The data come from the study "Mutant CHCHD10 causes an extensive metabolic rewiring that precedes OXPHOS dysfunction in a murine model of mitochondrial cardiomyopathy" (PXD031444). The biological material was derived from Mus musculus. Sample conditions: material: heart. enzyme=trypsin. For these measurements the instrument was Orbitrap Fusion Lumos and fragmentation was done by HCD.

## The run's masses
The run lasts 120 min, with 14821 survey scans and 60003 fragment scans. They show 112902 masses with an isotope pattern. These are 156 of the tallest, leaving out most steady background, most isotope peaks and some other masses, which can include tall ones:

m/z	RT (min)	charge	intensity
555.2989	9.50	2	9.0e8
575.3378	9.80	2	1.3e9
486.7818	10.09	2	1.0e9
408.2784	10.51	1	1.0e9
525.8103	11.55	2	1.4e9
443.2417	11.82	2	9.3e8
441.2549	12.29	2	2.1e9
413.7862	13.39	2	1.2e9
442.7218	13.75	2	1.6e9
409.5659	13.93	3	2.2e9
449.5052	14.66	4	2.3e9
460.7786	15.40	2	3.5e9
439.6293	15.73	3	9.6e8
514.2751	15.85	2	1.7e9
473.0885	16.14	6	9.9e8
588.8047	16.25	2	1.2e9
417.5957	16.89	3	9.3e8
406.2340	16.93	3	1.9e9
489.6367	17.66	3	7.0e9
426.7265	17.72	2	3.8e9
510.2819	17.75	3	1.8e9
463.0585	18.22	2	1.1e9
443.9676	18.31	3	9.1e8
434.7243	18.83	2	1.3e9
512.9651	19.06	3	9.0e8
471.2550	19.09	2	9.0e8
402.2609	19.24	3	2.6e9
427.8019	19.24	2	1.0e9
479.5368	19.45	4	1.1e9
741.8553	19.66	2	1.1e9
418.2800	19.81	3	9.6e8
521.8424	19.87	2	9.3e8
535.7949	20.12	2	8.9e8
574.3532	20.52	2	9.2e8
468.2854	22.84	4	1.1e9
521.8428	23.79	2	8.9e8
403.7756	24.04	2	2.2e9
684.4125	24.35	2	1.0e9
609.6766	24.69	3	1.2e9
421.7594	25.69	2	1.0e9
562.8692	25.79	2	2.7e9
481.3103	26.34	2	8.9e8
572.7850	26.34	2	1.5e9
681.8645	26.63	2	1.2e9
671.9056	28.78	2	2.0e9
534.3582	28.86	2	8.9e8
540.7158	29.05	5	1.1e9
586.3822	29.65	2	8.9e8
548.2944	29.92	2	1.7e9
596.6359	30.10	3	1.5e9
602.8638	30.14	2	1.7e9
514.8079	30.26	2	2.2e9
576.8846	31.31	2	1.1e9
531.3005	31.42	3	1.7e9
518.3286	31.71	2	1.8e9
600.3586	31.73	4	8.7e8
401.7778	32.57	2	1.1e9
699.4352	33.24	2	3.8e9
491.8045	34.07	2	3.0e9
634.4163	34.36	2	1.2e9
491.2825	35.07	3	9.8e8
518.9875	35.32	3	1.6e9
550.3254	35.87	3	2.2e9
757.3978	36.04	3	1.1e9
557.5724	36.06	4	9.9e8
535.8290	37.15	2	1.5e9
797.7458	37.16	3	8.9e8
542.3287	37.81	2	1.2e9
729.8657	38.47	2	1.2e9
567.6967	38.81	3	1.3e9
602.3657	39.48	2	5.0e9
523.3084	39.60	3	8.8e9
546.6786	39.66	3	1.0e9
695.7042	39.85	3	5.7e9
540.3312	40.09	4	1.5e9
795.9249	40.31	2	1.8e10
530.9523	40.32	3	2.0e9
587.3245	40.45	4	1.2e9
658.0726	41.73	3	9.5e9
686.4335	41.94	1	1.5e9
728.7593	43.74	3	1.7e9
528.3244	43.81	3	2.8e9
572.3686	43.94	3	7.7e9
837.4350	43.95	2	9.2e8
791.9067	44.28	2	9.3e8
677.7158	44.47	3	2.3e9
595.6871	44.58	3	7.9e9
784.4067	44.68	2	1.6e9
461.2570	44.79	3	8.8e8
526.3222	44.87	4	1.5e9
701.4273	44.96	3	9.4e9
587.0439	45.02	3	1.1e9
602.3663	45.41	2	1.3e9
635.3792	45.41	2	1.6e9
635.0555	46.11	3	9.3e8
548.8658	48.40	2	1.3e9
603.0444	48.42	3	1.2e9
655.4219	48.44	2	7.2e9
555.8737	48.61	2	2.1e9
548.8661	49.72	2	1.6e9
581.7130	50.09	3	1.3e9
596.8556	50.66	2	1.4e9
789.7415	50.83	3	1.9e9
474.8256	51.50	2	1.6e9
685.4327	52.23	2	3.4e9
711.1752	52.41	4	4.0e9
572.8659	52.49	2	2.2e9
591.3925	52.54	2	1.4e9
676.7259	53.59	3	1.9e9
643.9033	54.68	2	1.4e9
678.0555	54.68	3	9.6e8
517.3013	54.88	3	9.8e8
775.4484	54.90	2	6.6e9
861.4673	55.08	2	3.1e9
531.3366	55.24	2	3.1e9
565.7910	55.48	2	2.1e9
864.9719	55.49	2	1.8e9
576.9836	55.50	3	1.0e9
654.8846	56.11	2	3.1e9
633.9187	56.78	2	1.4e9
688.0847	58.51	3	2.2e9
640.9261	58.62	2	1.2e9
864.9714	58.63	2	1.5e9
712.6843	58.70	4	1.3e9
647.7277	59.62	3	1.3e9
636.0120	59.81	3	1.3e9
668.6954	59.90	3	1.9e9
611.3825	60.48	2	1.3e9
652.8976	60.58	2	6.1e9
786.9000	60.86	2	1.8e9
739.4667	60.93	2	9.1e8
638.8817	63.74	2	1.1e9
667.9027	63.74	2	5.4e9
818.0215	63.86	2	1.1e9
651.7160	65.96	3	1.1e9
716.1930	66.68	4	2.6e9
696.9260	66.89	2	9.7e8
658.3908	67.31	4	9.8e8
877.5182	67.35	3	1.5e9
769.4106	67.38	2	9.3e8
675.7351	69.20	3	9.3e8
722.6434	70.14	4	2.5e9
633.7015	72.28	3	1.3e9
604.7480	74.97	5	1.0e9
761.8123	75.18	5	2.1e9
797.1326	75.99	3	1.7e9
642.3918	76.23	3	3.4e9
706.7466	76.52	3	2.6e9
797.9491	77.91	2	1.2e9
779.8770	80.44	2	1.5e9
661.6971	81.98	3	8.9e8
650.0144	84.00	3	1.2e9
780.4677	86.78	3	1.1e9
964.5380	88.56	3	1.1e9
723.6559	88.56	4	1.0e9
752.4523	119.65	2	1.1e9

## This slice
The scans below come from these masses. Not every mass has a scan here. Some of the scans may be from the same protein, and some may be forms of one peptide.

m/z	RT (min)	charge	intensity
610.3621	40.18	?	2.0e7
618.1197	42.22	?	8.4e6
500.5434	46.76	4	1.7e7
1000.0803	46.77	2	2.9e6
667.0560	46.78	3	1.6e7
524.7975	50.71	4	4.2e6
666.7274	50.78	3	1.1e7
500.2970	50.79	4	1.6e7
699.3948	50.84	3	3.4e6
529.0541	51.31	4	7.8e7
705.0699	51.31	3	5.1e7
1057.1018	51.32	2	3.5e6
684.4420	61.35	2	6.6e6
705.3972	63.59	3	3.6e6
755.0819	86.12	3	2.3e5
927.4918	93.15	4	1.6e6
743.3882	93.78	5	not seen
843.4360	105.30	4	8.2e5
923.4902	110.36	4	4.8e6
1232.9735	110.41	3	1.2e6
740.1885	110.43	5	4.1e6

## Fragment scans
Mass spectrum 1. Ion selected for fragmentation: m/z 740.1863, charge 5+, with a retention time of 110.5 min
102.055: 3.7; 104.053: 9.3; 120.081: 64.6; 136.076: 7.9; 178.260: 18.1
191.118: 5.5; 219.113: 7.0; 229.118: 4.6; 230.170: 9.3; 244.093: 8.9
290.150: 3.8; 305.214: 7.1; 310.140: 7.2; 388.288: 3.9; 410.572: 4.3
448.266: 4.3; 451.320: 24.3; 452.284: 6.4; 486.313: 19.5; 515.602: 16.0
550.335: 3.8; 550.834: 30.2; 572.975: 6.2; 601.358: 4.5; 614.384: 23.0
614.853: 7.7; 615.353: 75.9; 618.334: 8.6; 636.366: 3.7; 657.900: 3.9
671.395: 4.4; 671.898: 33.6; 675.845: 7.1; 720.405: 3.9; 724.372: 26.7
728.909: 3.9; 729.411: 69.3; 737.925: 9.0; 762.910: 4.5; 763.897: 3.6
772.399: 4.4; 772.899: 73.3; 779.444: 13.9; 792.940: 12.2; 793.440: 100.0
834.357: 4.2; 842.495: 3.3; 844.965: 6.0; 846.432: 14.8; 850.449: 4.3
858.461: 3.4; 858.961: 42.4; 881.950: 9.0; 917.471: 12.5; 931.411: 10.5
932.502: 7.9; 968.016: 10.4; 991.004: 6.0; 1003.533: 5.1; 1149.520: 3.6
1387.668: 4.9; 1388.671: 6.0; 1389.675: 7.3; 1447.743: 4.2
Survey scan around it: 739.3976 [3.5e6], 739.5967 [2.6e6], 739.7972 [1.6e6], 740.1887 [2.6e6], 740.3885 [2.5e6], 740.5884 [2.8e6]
Peaks accounted for:
| m/z | ion |
|---|---|
| 102.055 | immonium E |
| 104.053 | immonium M |
| 120.081 | immonium F |
| 136.076 | immonium Y |
| 191.118 | FA-CO internal |
| 219.113 | FA internal |
| 229.118 | ID internal |
| 244.093 | DQ internal |
| 290.150 | FAA internal |
| 305.214 | tag ion |
| 310.140 | PPD internal |
| 451.320 | y1 |
| 452.284 | b1 |
| 486.313 | b3²⁺ |
| 550.834 | b4²⁺ |
| 614.384 | y2 |
| 615.353 | b5²⁺ |
| 618.334 | y8²⁺ |
| 671.898 | b6²⁺ |
| 675.845 | y9²⁺ |
| 720.405 | b7-H2O²⁺ |
| 724.372 | y10²⁺ |
| 729.411 | b7²⁺ |
| 763.897 | y11-H2O²⁺ |
| 772.899 | y11²⁺ |
| 793.440 | b8²⁺ |
| 846.432 | y12²⁺ |
| 850.449 | b9-NH3²⁺ |
| 858.961 | b9²⁺ |
| 881.950 | y13²⁺ |
| 917.471 | y14²⁺ |
| 932.502 | b10²⁺ |
| 968.016 | b11²⁺ |
| 991.004 | y15²⁺ |
| 1003.533 | b12²⁺ |
| 1447.743 | y10 |
Top hit: (+304.21)-FSK(+304.21)EEIDQMFAAFPPDVTGNLDYK(+304.21) + a sodium ion in place of a proton (+21.982 Da) (site open)
Confidence: high, 90%
Also possible: none close
Protein: Myosin regulatory light chain 2, ventricular/cardiac muscle isoform (Myl2, P51667)

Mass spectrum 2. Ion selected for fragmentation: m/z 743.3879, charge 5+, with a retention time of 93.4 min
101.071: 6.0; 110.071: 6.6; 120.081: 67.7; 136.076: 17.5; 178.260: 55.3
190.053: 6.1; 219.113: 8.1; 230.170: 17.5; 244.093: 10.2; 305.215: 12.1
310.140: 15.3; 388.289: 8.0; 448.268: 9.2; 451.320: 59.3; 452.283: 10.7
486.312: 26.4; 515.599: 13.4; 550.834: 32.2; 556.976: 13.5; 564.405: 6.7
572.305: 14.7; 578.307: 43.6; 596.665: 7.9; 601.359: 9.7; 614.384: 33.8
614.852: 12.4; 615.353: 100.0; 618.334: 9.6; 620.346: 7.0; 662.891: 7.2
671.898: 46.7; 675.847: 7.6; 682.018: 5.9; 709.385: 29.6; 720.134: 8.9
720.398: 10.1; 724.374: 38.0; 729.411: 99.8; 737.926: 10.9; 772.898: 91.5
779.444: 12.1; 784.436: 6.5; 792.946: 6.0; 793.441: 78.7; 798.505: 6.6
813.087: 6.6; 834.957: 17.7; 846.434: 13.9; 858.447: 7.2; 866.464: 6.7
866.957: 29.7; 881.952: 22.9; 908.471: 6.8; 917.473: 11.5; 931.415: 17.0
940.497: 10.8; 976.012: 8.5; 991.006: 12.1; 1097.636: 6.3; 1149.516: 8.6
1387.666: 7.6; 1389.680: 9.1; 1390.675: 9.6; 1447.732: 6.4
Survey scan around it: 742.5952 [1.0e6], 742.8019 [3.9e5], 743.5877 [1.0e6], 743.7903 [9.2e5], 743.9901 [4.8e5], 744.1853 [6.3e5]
Against scan 1, this peptide measures about 16.01 Da heavier. The peaks in common include that scan's y9²⁺, y10, y10²⁺, y11²⁺, y12²⁺, y13²⁺, y14²⁺ and y15²⁺. Moved by the same mass, divided by the ion's charge: that scan's b9²⁺ to 866.957, b10²⁺ to 940.497, b11²⁺ to 976.012.
Peaks accounted for:
| m/z | ion |
|---|---|
| 101.071 | immonium Q |
| 120.081 | immonium F |
| 136.076 | immonium Y |
| 219.113 | FA internal |
| 244.093 | DQ internal |
| 305.215 | tag ion |
| 451.320 | y1 |
| 452.283 | b1 |
| 486.312 | b3²⁺ |
| 550.834 | b4²⁺ |
| 614.384 | y2 |
| 615.353 | b5²⁺ |
| 662.891 | b6-H2O²⁺ |
| 671.898 | b6²⁺ |
| 675.847 | y9²⁺ |
| 724.374 | y10²⁺ |
| 729.411 | y3 |
| 772.898 | y11²⁺ |
| 784.436 | b8-H2O²⁺ |
| 793.441 | b8²⁺ |
| 846.434 | y12²⁺ |
| 858.447 | b9-NH3²⁺ |
| 866.957 | b9²⁺ |
| 881.952 | y13²⁺ |
| 908.471 | y14-H2O²⁺ |
| 917.473 | y14²⁺ |
| 940.497 | b10²⁺ |
| 976.012 | b11²⁺ |
| 991.006 | y15²⁺ |
| 1447.732 | y10 |
Top hit: (+304.21)-FSK(+304.21)EEIDQM(+15.99)FAAFPPDVTGNLDYK(+304.21) + a sodium ion in place of a proton (+21.982 Da) (site open)
Confidence: high, 90%
Also possible: none close
Protein: Myosin regulatory light chain 2, ventricular/cardiac muscle isoform (Myl2, P51667)

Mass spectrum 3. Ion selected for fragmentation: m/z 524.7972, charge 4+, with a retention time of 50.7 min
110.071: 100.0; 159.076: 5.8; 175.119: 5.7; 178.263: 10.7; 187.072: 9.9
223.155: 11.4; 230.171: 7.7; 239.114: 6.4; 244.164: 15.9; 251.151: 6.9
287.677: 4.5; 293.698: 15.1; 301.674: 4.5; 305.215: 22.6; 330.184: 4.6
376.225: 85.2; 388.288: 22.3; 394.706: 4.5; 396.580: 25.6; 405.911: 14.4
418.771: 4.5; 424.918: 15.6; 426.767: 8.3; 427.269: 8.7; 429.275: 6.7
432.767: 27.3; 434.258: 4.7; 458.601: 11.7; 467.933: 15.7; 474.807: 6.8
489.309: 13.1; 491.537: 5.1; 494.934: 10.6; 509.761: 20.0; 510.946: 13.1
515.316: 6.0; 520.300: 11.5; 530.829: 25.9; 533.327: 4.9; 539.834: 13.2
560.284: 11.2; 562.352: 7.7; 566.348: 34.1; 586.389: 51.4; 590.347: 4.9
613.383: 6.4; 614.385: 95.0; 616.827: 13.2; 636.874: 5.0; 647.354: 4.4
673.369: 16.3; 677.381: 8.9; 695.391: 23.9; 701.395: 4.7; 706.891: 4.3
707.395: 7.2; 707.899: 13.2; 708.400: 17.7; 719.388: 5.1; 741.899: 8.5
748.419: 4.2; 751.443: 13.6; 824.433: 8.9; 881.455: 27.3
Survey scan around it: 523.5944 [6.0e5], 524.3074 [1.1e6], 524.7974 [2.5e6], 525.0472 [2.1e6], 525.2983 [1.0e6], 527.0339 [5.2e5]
Peaks accounted for:
| m/z | ion |
|---|---|
| 110.071 | immonium H |
| 159.076 | GE-CO internal |
| 187.072 | GE internal |
| 223.155 | HI-CO internal |
| 239.114 | TH internal |
| 251.151 | HI internal |
| 305.215 | tag ion |
| 376.225 | b4²⁺ |
| 405.911 | b8³⁺ |
| 424.918 | b9³⁺ |
| 432.767 | b5²⁺ |
| 467.933 | b10³⁺ |
| 489.309 | b6²⁺ |
| 494.934 | y10³⁺ |
| 509.761 | y6²⁺ |
| 510.946 | b11³⁺ |
| 515.316 | b2 |
| 520.300 | precursor-H2O⁴⁺ |
| 530.829 | b7-H2O²⁺ |
| 539.834 | b7²⁺ |
| 560.284 | y7²⁺ |
| 562.352 | EK(+304.21) internal |
| 566.348 | y2 |
| 586.389 | a3 |
| 614.385 | b3 |
| 616.827 | y8²⁺ |
| 636.874 | b9²⁺ |
| 673.369 | y9²⁺ |
| 677.381 | y3-H2O |
| 695.391 | y3 |
| 701.395 | b10²⁺ |
| 741.899 | y10²⁺ |
| 748.419 | GEEK(+304.21) internal |
| 751.443 | b4 |
| 824.433 | y4 |
| 881.455 | y5 |
Top hit: (+304.21)-N(-17.03)LVHIITHGEEK(+304.21)D
Confidence: moderate, 75%
Also possible: none close
Protein: Myosin regulatory light chain 2, ventricular/cardiac muscle isoform (Myl2, P51667), if the peptide is right

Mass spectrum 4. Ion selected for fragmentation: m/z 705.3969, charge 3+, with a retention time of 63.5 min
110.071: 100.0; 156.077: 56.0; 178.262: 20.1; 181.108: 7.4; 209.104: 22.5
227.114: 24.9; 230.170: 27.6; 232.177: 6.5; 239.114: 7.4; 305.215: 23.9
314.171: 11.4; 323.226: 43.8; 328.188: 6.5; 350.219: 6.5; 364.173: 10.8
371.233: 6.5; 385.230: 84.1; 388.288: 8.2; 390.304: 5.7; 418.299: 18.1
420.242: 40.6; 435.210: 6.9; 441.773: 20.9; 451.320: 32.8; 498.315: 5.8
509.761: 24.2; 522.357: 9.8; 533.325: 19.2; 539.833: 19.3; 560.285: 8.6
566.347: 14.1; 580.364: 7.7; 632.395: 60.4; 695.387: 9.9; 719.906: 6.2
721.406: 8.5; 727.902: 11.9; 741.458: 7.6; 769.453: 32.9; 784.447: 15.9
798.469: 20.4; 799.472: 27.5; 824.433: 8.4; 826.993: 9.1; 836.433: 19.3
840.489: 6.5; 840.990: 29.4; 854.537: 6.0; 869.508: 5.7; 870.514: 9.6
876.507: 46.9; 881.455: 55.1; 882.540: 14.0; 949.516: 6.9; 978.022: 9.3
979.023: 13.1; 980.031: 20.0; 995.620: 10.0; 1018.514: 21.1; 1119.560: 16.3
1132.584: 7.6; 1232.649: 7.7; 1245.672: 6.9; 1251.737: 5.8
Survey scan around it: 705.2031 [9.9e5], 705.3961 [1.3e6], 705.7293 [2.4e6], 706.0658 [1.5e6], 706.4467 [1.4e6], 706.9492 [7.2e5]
Peaks accounted for:
| m/z | ion |
|---|---|
| 110.071 | immonium H |
| 239.114 | TH internal |
| 305.215 | tag ion |
| 350.219 | LVH internal |
| 385.230 | b4²⁺ |
| 420.242 | b1 |
| 441.773 | b5²⁺ |
| 498.315 | b6²⁺ |
| 509.761 | y6²⁺ |
| 533.325 | b2 |
| 539.833 | b7-H2O²⁺ |
| 560.285 | y7²⁺ |
| 566.347 | y2 |
| 632.395 | b3 |
| 695.387 | y3 |
| 741.458 | a4 |
| 769.453 | b4 |
| 824.433 | y4 |
| 854.537 | a5 |
| 881.455 | y5 |
| 882.540 | b5 |
| 995.620 | b6 |
| 1018.514 | y6 |
| 1119.560 | y7 |
| 1232.649 | y8 |
Top hit: (+304.21)-N(+0.98)LVHIITHGEEK(+304.21)D
Confidence: very high, 99%
Also possible: none close
Protein: Myosin regulatory light chain 2, ventricular/cardiac muscle isoform (Myl2, P51667)

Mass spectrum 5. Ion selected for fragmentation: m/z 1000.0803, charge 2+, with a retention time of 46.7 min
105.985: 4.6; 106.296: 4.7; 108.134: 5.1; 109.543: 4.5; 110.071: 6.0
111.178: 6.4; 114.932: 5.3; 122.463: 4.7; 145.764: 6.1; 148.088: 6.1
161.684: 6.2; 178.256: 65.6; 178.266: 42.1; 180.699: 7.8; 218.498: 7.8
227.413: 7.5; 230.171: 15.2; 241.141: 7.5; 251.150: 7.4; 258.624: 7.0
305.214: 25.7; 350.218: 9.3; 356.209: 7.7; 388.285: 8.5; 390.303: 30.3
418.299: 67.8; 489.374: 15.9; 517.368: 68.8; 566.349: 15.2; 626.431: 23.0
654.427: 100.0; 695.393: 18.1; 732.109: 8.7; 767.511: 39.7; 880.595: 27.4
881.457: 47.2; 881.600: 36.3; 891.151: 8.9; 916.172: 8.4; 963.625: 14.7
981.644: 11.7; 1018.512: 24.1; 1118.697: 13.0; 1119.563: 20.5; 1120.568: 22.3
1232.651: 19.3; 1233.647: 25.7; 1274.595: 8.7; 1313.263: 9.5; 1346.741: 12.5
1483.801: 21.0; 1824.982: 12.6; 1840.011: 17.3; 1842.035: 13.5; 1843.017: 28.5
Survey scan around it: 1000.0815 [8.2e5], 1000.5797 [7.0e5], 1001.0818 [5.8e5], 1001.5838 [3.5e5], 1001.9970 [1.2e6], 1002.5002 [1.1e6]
Relative to scan 4, the neutral mass is about 115.02 Da lighter. The peaks in common include that scan's y2, y3, y5, y6, y7 and y8. Shifted by that mass: scan 4's b2 to 418.299 (b1 here), b3 to 517.368 (b2 here), b4 to 654.427 (b3 here), b5 to 767.511 (b4 here), b6 to 880.595 (b5 here).
Peaks accounted for:
| m/z | ion |
|---|---|
| 110.071 | immonium H |
| 251.150 | HI internal |
| 305.214 | tag ion |
| 350.218 | VHI internal |
| 390.303 | a1 |
| 418.299 | b1 |
| 489.374 | a2 |
| 517.368 | b2 |
| 566.349 | y2 |
| 626.431 | a3 |
| 654.427 | b3 |
| 695.393 | y3 |
| 767.511 | b4 |
| 880.595 | b5 |
| 881.457 | y5 |
| 963.625 | b6-H2O |
| 981.644 | b6 |
| 1018.512 | y6 |
| 1118.697 | b7 |
| 1119.563 | y7 |
| 1120.568 | y7 isotope |
| 1232.651 | y8 |
| 1233.647 | y8 isotope |
Top hit: (+304.21)-LVHIITHGEEK(+304.21)D
Confidence: very high, 99%
Also possible: none close
Protein: Myosin regulatory light chain 2, ventricular/cardiac muscle isoform (Myl2, P51667)

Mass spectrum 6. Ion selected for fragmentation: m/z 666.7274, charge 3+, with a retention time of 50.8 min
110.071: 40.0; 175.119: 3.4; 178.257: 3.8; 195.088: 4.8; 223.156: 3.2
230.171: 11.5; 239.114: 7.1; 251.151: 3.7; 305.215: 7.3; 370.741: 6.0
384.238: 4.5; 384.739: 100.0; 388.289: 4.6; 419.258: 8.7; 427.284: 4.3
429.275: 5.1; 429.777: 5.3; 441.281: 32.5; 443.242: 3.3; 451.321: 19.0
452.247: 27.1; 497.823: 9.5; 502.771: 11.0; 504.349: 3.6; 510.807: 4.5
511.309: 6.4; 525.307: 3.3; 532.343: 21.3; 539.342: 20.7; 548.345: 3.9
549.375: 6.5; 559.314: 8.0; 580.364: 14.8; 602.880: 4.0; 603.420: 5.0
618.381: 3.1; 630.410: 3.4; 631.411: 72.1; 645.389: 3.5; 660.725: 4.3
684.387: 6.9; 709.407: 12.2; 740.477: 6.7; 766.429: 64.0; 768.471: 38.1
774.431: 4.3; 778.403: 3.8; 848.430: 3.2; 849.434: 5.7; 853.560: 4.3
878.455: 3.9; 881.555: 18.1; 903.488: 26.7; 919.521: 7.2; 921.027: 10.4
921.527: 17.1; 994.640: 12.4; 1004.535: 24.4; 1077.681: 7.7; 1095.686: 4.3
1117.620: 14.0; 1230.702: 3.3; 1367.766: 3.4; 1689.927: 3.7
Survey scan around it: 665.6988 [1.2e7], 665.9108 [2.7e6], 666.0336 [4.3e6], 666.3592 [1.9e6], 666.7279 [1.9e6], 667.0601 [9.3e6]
Peaks accounted for:
| m/z | ion |
|---|---|
| 110.071 | immonium H |
| 195.088 | HG internal |
| 223.156 | HI-CO internal |
| 239.114 | TH internal |
| 251.151 | HI internal |
| 305.215 | tag ion |
| 384.739 | b4²⁺ |
| 419.258 | b1 |
| 441.281 | b5²⁺ |
| 443.242 | y5-H2O²⁺ |
| 451.321 | y1 |
| 452.247 | y5²⁺ |
| 497.823 | b6²⁺ |
| 502.771 | y6²⁺ |
| 504.349 | a2 |
| 532.343 | b2 |
| 539.342 | b7-H2O²⁺ |
| 548.345 | b7²⁺ |
| 559.314 | y7²⁺ |
| 580.364 | y2 |
| 603.420 | a3 |
| 631.411 | b3 |
| 645.389 | b9²⁺ |
| 660.725 | precursor-H2O³⁺ |
| 684.387 | y9²⁺ |
| 709.407 | y3 |
| 740.477 | a4 |
| 766.429 | y4 |
| 768.471 | b4 |
| 774.431 | b11²⁺ |
| 853.560 | a5 |
| 881.555 | b5 |
| 903.488 | y5 |
| 994.640 | b6 |
| 1004.535 | y6 |
| 1077.681 | b7-H2O |
| 1095.686 | b7 |
| 1117.620 | y7 |
| 1230.702 | y8 |
| 1367.766 | y9 |
Top hit: (+304.21)-NLVHIITHGEEK(+304.21)
Confidence: very high, 99%
Also possible: none close
Protein: Myosin regulatory light chain 2, ventricular/cardiac muscle isoform (Myl2, P51667)

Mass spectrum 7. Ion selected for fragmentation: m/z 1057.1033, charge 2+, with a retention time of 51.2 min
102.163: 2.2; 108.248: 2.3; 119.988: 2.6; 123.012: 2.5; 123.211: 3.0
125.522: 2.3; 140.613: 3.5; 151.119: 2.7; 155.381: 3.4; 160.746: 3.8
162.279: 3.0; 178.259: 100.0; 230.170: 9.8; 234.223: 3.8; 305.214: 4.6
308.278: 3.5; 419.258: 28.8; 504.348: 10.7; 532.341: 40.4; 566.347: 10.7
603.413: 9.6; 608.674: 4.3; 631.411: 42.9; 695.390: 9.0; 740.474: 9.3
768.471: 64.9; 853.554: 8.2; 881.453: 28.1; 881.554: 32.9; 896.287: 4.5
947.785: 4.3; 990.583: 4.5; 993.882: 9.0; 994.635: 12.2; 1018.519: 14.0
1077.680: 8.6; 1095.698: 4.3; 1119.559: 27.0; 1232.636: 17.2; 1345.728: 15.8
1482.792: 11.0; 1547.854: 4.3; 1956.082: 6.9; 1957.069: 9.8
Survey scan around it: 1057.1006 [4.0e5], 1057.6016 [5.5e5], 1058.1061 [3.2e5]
Relative to scan 4, this peptide measures about 0.98 Da lighter. Shared peaks include that scan's y2, y3, y5, y6, y7 and y8. Shifted by that mass: that scan's b1 to 419.258, b2 to 532.341, b3 to 631.411, b4 to 768.471, b5 to 881.554.
Peaks accounted for:
| m/z | ion |
|---|---|
| 305.214 | tag ion |
| 419.258 | b1 |
| 504.348 | a2 |
| 532.341 | b2 |
| 566.347 | y2 |
| 603.413 | a3 |
| 631.411 | b3 |
| 695.390 | y3 |
| 740.474 | a4 |
| 768.471 | b4 |
| 853.554 | a5 |
| 881.453 | y5 |
| 881.554 | b5 |
| 990.583 | b12²⁺ |
| 994.635 | b6 |
| 1018.519 | y6 |
| 1077.680 | b7-H2O |
| 1119.559 | y7 |
| 1232.636 | y8 |
| 1345.728 | y9 |
| 1482.792 | y10 |
| 1547.854 | b11 |
Top hit: (+304.21)-NLVHIITHGEEK(+304.21)D
Confidence: very high, 99%
Also possible: none close
Protein: Myosin regulatory light chain 2, ventricular/cardiac muscle isoform (Myl2, P51667)

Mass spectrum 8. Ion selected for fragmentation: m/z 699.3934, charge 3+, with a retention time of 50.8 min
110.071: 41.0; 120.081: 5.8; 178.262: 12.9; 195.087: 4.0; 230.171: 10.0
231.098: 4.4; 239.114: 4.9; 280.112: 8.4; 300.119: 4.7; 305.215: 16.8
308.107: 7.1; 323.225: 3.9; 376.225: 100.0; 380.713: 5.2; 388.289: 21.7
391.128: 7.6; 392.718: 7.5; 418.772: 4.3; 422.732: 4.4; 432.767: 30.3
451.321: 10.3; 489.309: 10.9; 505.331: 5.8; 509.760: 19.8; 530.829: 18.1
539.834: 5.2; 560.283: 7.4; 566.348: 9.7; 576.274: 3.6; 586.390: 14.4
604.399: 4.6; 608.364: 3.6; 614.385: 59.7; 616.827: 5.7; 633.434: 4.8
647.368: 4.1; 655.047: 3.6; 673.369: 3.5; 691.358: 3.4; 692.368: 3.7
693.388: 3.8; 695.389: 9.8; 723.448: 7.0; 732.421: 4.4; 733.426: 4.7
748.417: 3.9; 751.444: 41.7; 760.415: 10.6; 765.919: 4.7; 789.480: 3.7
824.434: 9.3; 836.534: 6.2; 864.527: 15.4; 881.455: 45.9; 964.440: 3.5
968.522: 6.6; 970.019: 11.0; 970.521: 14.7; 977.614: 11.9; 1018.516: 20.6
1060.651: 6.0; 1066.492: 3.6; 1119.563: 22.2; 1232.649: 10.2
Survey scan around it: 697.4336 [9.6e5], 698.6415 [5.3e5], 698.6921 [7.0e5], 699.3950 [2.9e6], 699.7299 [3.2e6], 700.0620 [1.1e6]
Against scan 7, this peptide measures about 17.03 Da lighter. Recurring here: that scan's y2, y3, y5, y6, y7 and y8. Moved by the same mass: that scan's b3 to 614.385, b4 to 751.444, b5 to 864.527, b6 to 977.614.
Peaks accounted for:
| m/z | ion |
|---|---|
| 110.071 | immonium H |
| 195.087 | HG internal |
| 239.114 | TH internal |
| 305.215 | tag ion |
| 376.225 | b4²⁺ |
| 432.767 | b5²⁺ |
| 489.309 | b6²⁺ |
| 509.760 | y6²⁺ |
| 530.829 | b7-H2O²⁺ |
| 539.834 | b7²⁺ |
| 560.283 | y7²⁺ |
| 566.348 | y2 |
| 586.390 | a3 |
| 608.364 | b8²⁺ |
| 614.385 | b3 |
| 616.827 | y8²⁺ |
| 673.369 | y9²⁺ |
| 693.388 | precursor-H2O³⁺ |
| 695.389 | y3 |
| 723.448 | a4 |
| 733.426 | b4-H2O |
| 748.417 | GEEK(+304.21) internal |
| 751.444 | b4 |
| 765.919 | b11²⁺ |
| 824.434 | y4 |
| 836.534 | a5 |
| 864.527 | b5 |
| 881.455 | y5 |
| 977.614 | b6 |
| 1018.516 | y6 |
| 1060.651 | b7-H2O |
| 1119.563 | y7 |
| 1232.649 | y8 |
Top hit: (+304.21)-N(-17.03)LVHIITHGEEK(+304.21)D
Confidence: moderate, 70%
Also possible: none close
Protein: Myosin regulatory light chain 2, ventricular/cardiac muscle isoform (Myl2, P51667), if the peptide is right

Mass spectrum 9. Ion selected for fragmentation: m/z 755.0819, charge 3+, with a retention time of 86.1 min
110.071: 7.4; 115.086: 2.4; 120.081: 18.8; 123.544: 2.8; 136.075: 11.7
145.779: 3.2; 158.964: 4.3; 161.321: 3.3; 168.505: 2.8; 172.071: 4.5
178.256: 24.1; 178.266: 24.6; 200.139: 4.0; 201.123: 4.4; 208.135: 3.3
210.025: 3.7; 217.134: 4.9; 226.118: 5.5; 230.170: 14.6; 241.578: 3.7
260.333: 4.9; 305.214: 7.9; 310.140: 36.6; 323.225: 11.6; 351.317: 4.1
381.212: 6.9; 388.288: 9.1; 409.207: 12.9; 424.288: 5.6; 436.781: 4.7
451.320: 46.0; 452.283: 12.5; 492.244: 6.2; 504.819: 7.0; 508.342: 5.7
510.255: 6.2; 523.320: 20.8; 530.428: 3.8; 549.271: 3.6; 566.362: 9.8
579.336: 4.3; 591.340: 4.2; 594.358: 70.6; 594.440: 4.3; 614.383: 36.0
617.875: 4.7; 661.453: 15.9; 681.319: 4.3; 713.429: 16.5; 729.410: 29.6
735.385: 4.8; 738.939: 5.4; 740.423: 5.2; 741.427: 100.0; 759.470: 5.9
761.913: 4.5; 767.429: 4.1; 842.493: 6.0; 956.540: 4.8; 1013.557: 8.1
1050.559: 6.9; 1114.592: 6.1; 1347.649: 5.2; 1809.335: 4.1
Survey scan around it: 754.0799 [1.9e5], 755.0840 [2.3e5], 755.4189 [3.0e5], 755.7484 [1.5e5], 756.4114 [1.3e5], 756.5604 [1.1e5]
Against scan 1, the neutral mass is about 1433.67 Da lighter. Recurring here: scan 1's b1, y1 and y2.
Peaks accounted for:
| m/z | ion |
|---|---|
| 120.081 | immonium F |
| 136.075 | immonium Y |
| 172.071 | GN internal |
| 201.123 | VT internal |
| 305.214 | tag ion |
| 310.140 | PPD internal |
| 409.207 | PPDV internal |
| 424.288 | a1 |
| 451.320 | y1 |
| 452.283 | b1 |
| 510.255 | PPDVT internal |
| 523.320 | b2 |
| 566.362 | a3 |
| 594.358 | b3 |
| 614.383 | y2 |
| 713.429 | a4 |
| 729.410 | y3 |
| 741.427 | b4 |
| 761.913 | y11²⁺ |
| 842.493 | y4 |
| 956.540 | y5 |
| 1013.557 | y6 |
| 1050.559 | b7 |
Top hit: (+304.21)-FAAFPPDVTGNLDYK(+304.21)
Confidence: very high, 99%
Also possible: none close
Protein: Myosin regulatory light chain 2, ventricular/cardiac muscle isoform (Myl2, P51667)

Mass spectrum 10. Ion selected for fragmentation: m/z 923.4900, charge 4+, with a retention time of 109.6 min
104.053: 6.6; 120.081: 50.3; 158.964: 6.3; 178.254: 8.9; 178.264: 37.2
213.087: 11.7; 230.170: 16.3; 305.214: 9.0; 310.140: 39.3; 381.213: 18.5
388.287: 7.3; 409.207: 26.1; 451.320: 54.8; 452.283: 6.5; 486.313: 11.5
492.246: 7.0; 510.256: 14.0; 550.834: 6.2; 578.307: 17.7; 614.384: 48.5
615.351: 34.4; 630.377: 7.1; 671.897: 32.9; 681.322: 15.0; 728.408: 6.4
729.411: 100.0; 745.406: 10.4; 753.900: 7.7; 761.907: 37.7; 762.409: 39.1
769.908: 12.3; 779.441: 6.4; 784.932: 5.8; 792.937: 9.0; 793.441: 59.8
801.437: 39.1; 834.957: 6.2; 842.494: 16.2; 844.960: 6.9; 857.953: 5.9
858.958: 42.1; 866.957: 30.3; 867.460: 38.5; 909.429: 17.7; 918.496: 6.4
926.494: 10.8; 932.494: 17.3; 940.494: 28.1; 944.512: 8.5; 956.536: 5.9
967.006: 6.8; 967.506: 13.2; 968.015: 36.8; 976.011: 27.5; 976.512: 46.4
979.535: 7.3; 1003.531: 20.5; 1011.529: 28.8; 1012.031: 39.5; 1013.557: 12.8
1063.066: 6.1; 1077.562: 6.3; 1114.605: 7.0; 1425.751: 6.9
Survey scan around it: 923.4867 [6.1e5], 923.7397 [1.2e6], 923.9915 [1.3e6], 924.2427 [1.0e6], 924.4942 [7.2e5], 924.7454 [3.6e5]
Against scan 2, the neutral mass is about 21.97 Da lighter. Shared peaks include scan 2's b6²⁺, b8²⁺, b9²⁺, b10²⁺, b11²⁺, y1, y2 and y3. Shifted by that mass, divided by the ion's charge: scan 2's y10 to 1425.751, y11²⁺ to 761.907.
Peaks accounted for:
| m/z | ion |
|---|---|
| 104.053 | immonium M |
| 120.081 | immonium F |
| 213.087 | PD internal |
| 305.214 | tag ion |
| 310.140 | PPD internal |
| 409.207 | PPDV internal |
| 451.320 | y1 |
| 452.283 | b1 |
| 486.313 | b3²⁺ |
| 510.256 | PPDVT internal |
| 550.834 | b4²⁺ |
| 614.384 | y2 |
| 615.351 | b5²⁺ |
| 671.897 | b6²⁺ |
| 729.411 | y3 |
| 761.907 | y11²⁺ |
| 762.409 | y11²⁺ isotope |
| 784.932 | b8-NH3²⁺ |
| 793.441 | b8²⁺ |
| 842.494 | y4 |
| 857.953 | b9-H2O²⁺ |
| 866.957 | b9²⁺ |
| 867.460 | b9²⁺ isotope |
| 940.494 | b10²⁺ |
| 956.536 | y5 |
| 967.006 | b11-H2O²⁺ |
| 967.506 | b11-H2O²⁺ isotope |
| 976.011 | b11²⁺ |
| 976.512 | b11²⁺ isotope |
| 1011.529 | b12²⁺ |
| 1012.031 | b12²⁺ isotope |
| 1013.557 | y6 |
| 1114.605 | y7 |
| 1425.751 | y10 |
Top hit: (+304.21)-FSK(+304.21)EEIDQM(+15.99)FAAFPPDVTGNLDYK(+304.21)
Confidence: very high, 99%
Also possible: none close
Protein: Myosin regulatory light chain 2, ventricular/cardiac muscle isoform (Myl2, P51667)

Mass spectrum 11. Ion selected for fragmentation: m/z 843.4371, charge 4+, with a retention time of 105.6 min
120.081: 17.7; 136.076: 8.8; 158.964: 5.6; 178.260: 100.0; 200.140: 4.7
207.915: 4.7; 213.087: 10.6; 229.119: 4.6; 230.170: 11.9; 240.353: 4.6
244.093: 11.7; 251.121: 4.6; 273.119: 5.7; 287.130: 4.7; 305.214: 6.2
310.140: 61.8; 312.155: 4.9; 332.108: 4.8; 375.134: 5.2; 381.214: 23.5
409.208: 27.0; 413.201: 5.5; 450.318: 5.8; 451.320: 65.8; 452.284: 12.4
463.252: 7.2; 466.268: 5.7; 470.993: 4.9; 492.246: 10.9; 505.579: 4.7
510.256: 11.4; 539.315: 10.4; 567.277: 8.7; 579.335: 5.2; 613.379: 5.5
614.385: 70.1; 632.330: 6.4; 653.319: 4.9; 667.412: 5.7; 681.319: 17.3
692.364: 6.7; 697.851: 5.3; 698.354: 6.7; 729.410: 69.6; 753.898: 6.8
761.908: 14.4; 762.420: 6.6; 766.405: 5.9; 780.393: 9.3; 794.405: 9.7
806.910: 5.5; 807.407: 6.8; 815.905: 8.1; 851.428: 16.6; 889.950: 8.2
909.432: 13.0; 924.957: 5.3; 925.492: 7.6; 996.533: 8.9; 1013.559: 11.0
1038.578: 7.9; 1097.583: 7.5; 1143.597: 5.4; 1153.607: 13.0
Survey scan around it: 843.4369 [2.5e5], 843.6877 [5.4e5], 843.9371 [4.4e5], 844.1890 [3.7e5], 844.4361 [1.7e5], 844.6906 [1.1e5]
Compared with scan 10, the neutral mass is about 320.21 Da lighter. Recurring here: that scan's y1, y2, y3, y6 and y11²⁺. Moved by the same mass, divided by the ion's charge: that scan's b10²⁺ to 780.393, b11²⁺ to 815.905, b12²⁺ to 851.428.
Peaks accounted for:
| m/z | ion |
|---|---|
| 120.081 | immonium F |
| 136.076 | immonium Y |
| 213.087 | PD internal |
| 229.119 | ID internal |
| 244.093 | DQ internal |
| 273.119 | TGN internal |
| 305.214 | tag ion |
| 310.140 | PPD internal |
| 312.155 | PDV internal |
| 375.134 | DQM internal |
| 409.208 | PPDV internal |
| 413.201 | PDVT internal |
| 451.320 | y1 |
| 463.252 | b5²⁺ |
| 510.256 | PPDVT internal |
| 567.277 | PPDVTG internal |
| 614.385 | y2 |
| 632.330 | b8-H2O²⁺ |
| 667.412 | b3 |
| 697.851 | b9-H2O²⁺ |
| 698.354 | b9-H2O²⁺ isotope |
| 729.410 | y3 |
| 761.908 | y11²⁺ |
| 780.393 | b10²⁺ |
| 806.910 | b11-H2O²⁺ |
| 807.407 | b11-H2O²⁺ isotope |
| 815.905 | b11²⁺ |
| 851.428 | b12²⁺ |
| 924.957 | b13²⁺ |
| 925.492 | b5 |
| 996.533 | y6-NH3 |
| 1013.559 | y6 |
| 1038.578 | b6 |
| 1097.583 | y7-NH3 |
| 1153.607 | b7 |
Top hit: FSK(+304.21)EEIDQMFAAFPPDVTGNLDYK(+304.21)
Confidence: very high, 99%
Also possible: none close
Protein: Myosin regulatory light chain 2, ventricular/cardiac muscle isoform (Myl2, P51667)

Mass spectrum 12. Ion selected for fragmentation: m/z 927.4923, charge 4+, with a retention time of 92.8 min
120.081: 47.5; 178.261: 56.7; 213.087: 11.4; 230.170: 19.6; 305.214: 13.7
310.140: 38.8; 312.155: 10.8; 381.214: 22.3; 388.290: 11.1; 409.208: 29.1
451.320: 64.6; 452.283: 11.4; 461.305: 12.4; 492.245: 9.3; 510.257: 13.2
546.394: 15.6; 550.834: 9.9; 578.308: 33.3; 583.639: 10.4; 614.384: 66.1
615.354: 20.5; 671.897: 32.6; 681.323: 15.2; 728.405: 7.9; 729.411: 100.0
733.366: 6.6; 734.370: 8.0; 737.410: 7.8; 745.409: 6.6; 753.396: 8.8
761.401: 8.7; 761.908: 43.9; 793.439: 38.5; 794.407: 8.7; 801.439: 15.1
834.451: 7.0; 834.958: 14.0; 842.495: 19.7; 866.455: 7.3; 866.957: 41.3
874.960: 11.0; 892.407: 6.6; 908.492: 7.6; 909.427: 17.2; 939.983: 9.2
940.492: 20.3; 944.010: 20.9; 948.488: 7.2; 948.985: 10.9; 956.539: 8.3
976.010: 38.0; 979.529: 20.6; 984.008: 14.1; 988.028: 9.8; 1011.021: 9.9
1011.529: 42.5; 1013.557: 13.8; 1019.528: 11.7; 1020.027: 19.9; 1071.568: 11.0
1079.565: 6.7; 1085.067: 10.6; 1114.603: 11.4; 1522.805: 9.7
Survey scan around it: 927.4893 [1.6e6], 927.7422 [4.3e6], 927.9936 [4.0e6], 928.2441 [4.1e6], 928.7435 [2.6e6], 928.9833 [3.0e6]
Relative to scan 11, the neutral mass is about 336.22 Da heavier. Shared peaks include that scan's y1, y2, y3, y6 and y11²⁺. Moved by the same mass, divided by the ion's charge: that scan's b10²⁺ to 948.488, b11²⁺ to 984.008, b12²⁺ to 1019.528.
Peaks accounted for:
| m/z | ion |
|---|---|
| 120.081 | immonium F |
| 213.087 | PD internal |
| 305.214 | tag ion |
| 310.140 | PPD internal |
| 312.155 | PDV internal |
| 409.208 | PPDV internal |
| 451.320 | y1 |
| 452.283 | b1 |
| 510.257 | PPDVT internal |
| 550.834 | b4²⁺ |
| 614.384 | y2 |
| 615.354 | b5²⁺ |
| 671.897 | b6²⁺ |
| 729.411 | y3 |
| 753.396 | y11-NH3²⁺ |
| 761.908 | y11²⁺ |
| 793.439 | b8²⁺ |
| 842.495 | y4 |
| 874.960 | b9²⁺ |
| 939.983 | b10-NH3²⁺ |
| 940.492 | b10-NH3²⁺ isotope |
| 948.488 | b10²⁺ |
| 948.985 | b10²⁺ isotope |
| 956.539 | y5 |
| 984.008 | b11²⁺ |
| 1011.021 | b12-NH3²⁺ |
| 1013.557 | y6 |
| 1019.528 | b12²⁺ |
| 1020.027 | b12²⁺ isotope |
| 1114.603 | y7 |
| 1522.805 | y11 |
Top hit: (+304.21)-FSK(+304.21)EEIDQM(+31.99)FAAFPPDVTGNLDYK(+304.21)
Confidence: high, 90%
Also possible: none close
Protein: Myosin regulatory light chain 2, ventricular/cardiac muscle isoform (Myl2, P51667)

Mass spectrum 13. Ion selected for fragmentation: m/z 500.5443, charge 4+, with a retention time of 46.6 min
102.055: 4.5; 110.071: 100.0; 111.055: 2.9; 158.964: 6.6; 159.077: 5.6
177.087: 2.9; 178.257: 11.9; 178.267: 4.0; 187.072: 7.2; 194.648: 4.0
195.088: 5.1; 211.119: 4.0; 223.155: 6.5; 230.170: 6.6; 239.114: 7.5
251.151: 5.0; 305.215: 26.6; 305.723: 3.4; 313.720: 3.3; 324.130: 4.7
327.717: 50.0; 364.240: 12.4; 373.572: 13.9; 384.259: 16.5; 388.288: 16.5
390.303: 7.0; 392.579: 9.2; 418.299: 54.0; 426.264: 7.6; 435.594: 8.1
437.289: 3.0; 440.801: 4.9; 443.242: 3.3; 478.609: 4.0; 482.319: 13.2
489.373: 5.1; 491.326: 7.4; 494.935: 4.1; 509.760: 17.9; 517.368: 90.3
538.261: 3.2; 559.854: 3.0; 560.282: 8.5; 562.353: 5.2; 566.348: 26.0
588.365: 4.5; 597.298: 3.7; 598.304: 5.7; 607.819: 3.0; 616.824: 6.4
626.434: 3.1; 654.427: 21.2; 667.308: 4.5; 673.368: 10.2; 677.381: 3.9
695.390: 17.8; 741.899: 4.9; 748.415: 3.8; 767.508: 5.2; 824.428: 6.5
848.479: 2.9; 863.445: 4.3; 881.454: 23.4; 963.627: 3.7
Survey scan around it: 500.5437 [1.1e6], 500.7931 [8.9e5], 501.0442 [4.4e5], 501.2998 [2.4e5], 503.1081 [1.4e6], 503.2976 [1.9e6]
The same neutral mass as scan 5, at another charge and at about the same time. The peaks in common include scan 5's b1, b2, b3, b4, y2, y3 and y5.
Peaks accounted for:
| m/z | ion |
|---|---|
| 102.055 | immonium E |
| 110.071 | immonium H |
| 159.077 | GE-CO internal |
| 187.072 | GE internal |
| 195.088 | HG internal |
| 211.119 | TH-CO internal |
| 223.155 | HI-CO internal |
| 239.114 | TH internal |
| 251.151 | HI internal |
| 305.215 | tag ion |
| 324.130 | HGE internal |
| 327.717 | b3²⁺ |
| 373.572 | b7³⁺ |
| 384.259 | b4²⁺ |
| 390.303 | a1 |
| 392.579 | b8³⁺ |
| 418.299 | b1 |
| 435.594 | b9³⁺ |
| 440.801 | b5²⁺ |
| 478.609 | b10³⁺ |
| 482.319 | b6-H2O²⁺ |
| 489.373 | a2 |
| 491.326 | b6²⁺ |
| 494.935 | y10³⁺ |
| 509.760 | y6²⁺ |
| 517.368 | b2 |
| 559.854 | b7²⁺ |
| 560.282 | y7²⁺ |
| 562.353 | EK(+304.21) internal |
| 566.348 | y2 |
| 588.365 | b8²⁺ |
| 607.819 | y8-H2O²⁺ |
| 616.824 | y8²⁺ |
| 626.434 | a3 |
| 654.427 | b3 |
| 673.368 | y9²⁺ |
| 677.381 | y3-H2O |
| 695.390 | y3 |
| 741.899 | y10²⁺ |
| 748.415 | GEEK(+304.21) internal |
| 767.508 | b4 |
| 824.428 | y4 |
| 863.445 | y5-H2O |
| 881.454 | y5 |
| 963.627 | b6-H2O |
Top hit: (+304.21)-LVHIITHGEEK(+304.21)D
Confidence: very high, 99%
Also possible: none close
Protein: Myosin regulatory light chain 2, ventricular/cardiac muscle isoform (Myl2, P51667)

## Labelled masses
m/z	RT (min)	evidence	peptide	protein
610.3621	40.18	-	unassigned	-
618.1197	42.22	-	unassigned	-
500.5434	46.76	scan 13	(+304.21)-LVHIITHGEEK(+304.21)D	Myl2
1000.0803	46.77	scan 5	(+304.21)-LVHIITHGEEK(+304.21)D	Myl2
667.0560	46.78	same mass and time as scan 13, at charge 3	(+304.21)-LVHIITHGEEK(+304.21)D	Myl2
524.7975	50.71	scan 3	(+304.21)-N(-17.03)LVHIITHGEEK(+304.21)D (uncertain)	Myl2, if the peptide is right
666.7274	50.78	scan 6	(+304.21)-NLVHIITHGEEK(+304.21)	Myl2
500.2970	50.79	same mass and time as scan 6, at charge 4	(+304.21)-NLVHIITHGEEK(+304.21)	Myl2
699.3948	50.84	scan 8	(+304.21)-N(-17.03)LVHIITHGEEK(+304.21)D (uncertain)	Myl2, if the peptide is right
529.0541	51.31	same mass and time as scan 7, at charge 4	(+304.21)-NLVHIITHGEEK(+304.21)D	Myl2
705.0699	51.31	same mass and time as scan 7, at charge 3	(+304.21)-NLVHIITHGEEK(+304.21)D	Myl2
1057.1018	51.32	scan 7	(+304.21)-NLVHIITHGEEK(+304.21)D	Myl2
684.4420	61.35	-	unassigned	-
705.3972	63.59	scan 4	(+304.21)-N(+0.98)LVHIITHGEEK(+304.21)D	Myl2
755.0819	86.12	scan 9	(+304.21)-FAAFPPDVTGNLDYK(+304.21)	Myl2
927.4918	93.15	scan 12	(+304.21)-FSK(+304.21)EEIDQM(+31.99)FAAFPPDVTGNLDYK(+304.21)	Myl2
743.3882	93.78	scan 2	(+304.21)-FSK(+304.21)EEIDQM(+15.99)FAAFPPDVTGNLDYK(+304.21) and a sodium ion in place of a proton (+21.982 Da), position not fixed by the fragments	Myl2
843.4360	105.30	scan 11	FSK(+304.21)EEIDQMFAAFPPDVTGNLDYK(+304.21)	Myl2
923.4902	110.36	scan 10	(+304.21)-FSK(+304.21)EEIDQM(+15.99)FAAFPPDVTGNLDYK(+304.21)	Myl2
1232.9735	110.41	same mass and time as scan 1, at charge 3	(+304.21)-FSK(+304.21)EEIDQMFAAFPPDVTGNLDYK(+304.21) with a sodium ion in place of a proton (+21.982 Da); the site is not settled	Myl2
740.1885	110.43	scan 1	(+304.21)-FSK(+304.21)EEIDQMFAAFPPDVTGNLDYK(+304.21) and a sodium ion in place of a proton (+21.982 Da), position not fixed by the fragments	Myl2

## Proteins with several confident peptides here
- Scans 1, 2, 4, 5, 6, 7, 9, 10, 11, 12 and 13: 5 peptides of Myosin regulatory light chain 2, ventricular/cardiac muscle isoform (Myl2, P51667). These scans cover residues 130-166 of its 166 residues. Scans 3 and 8 may belong here too.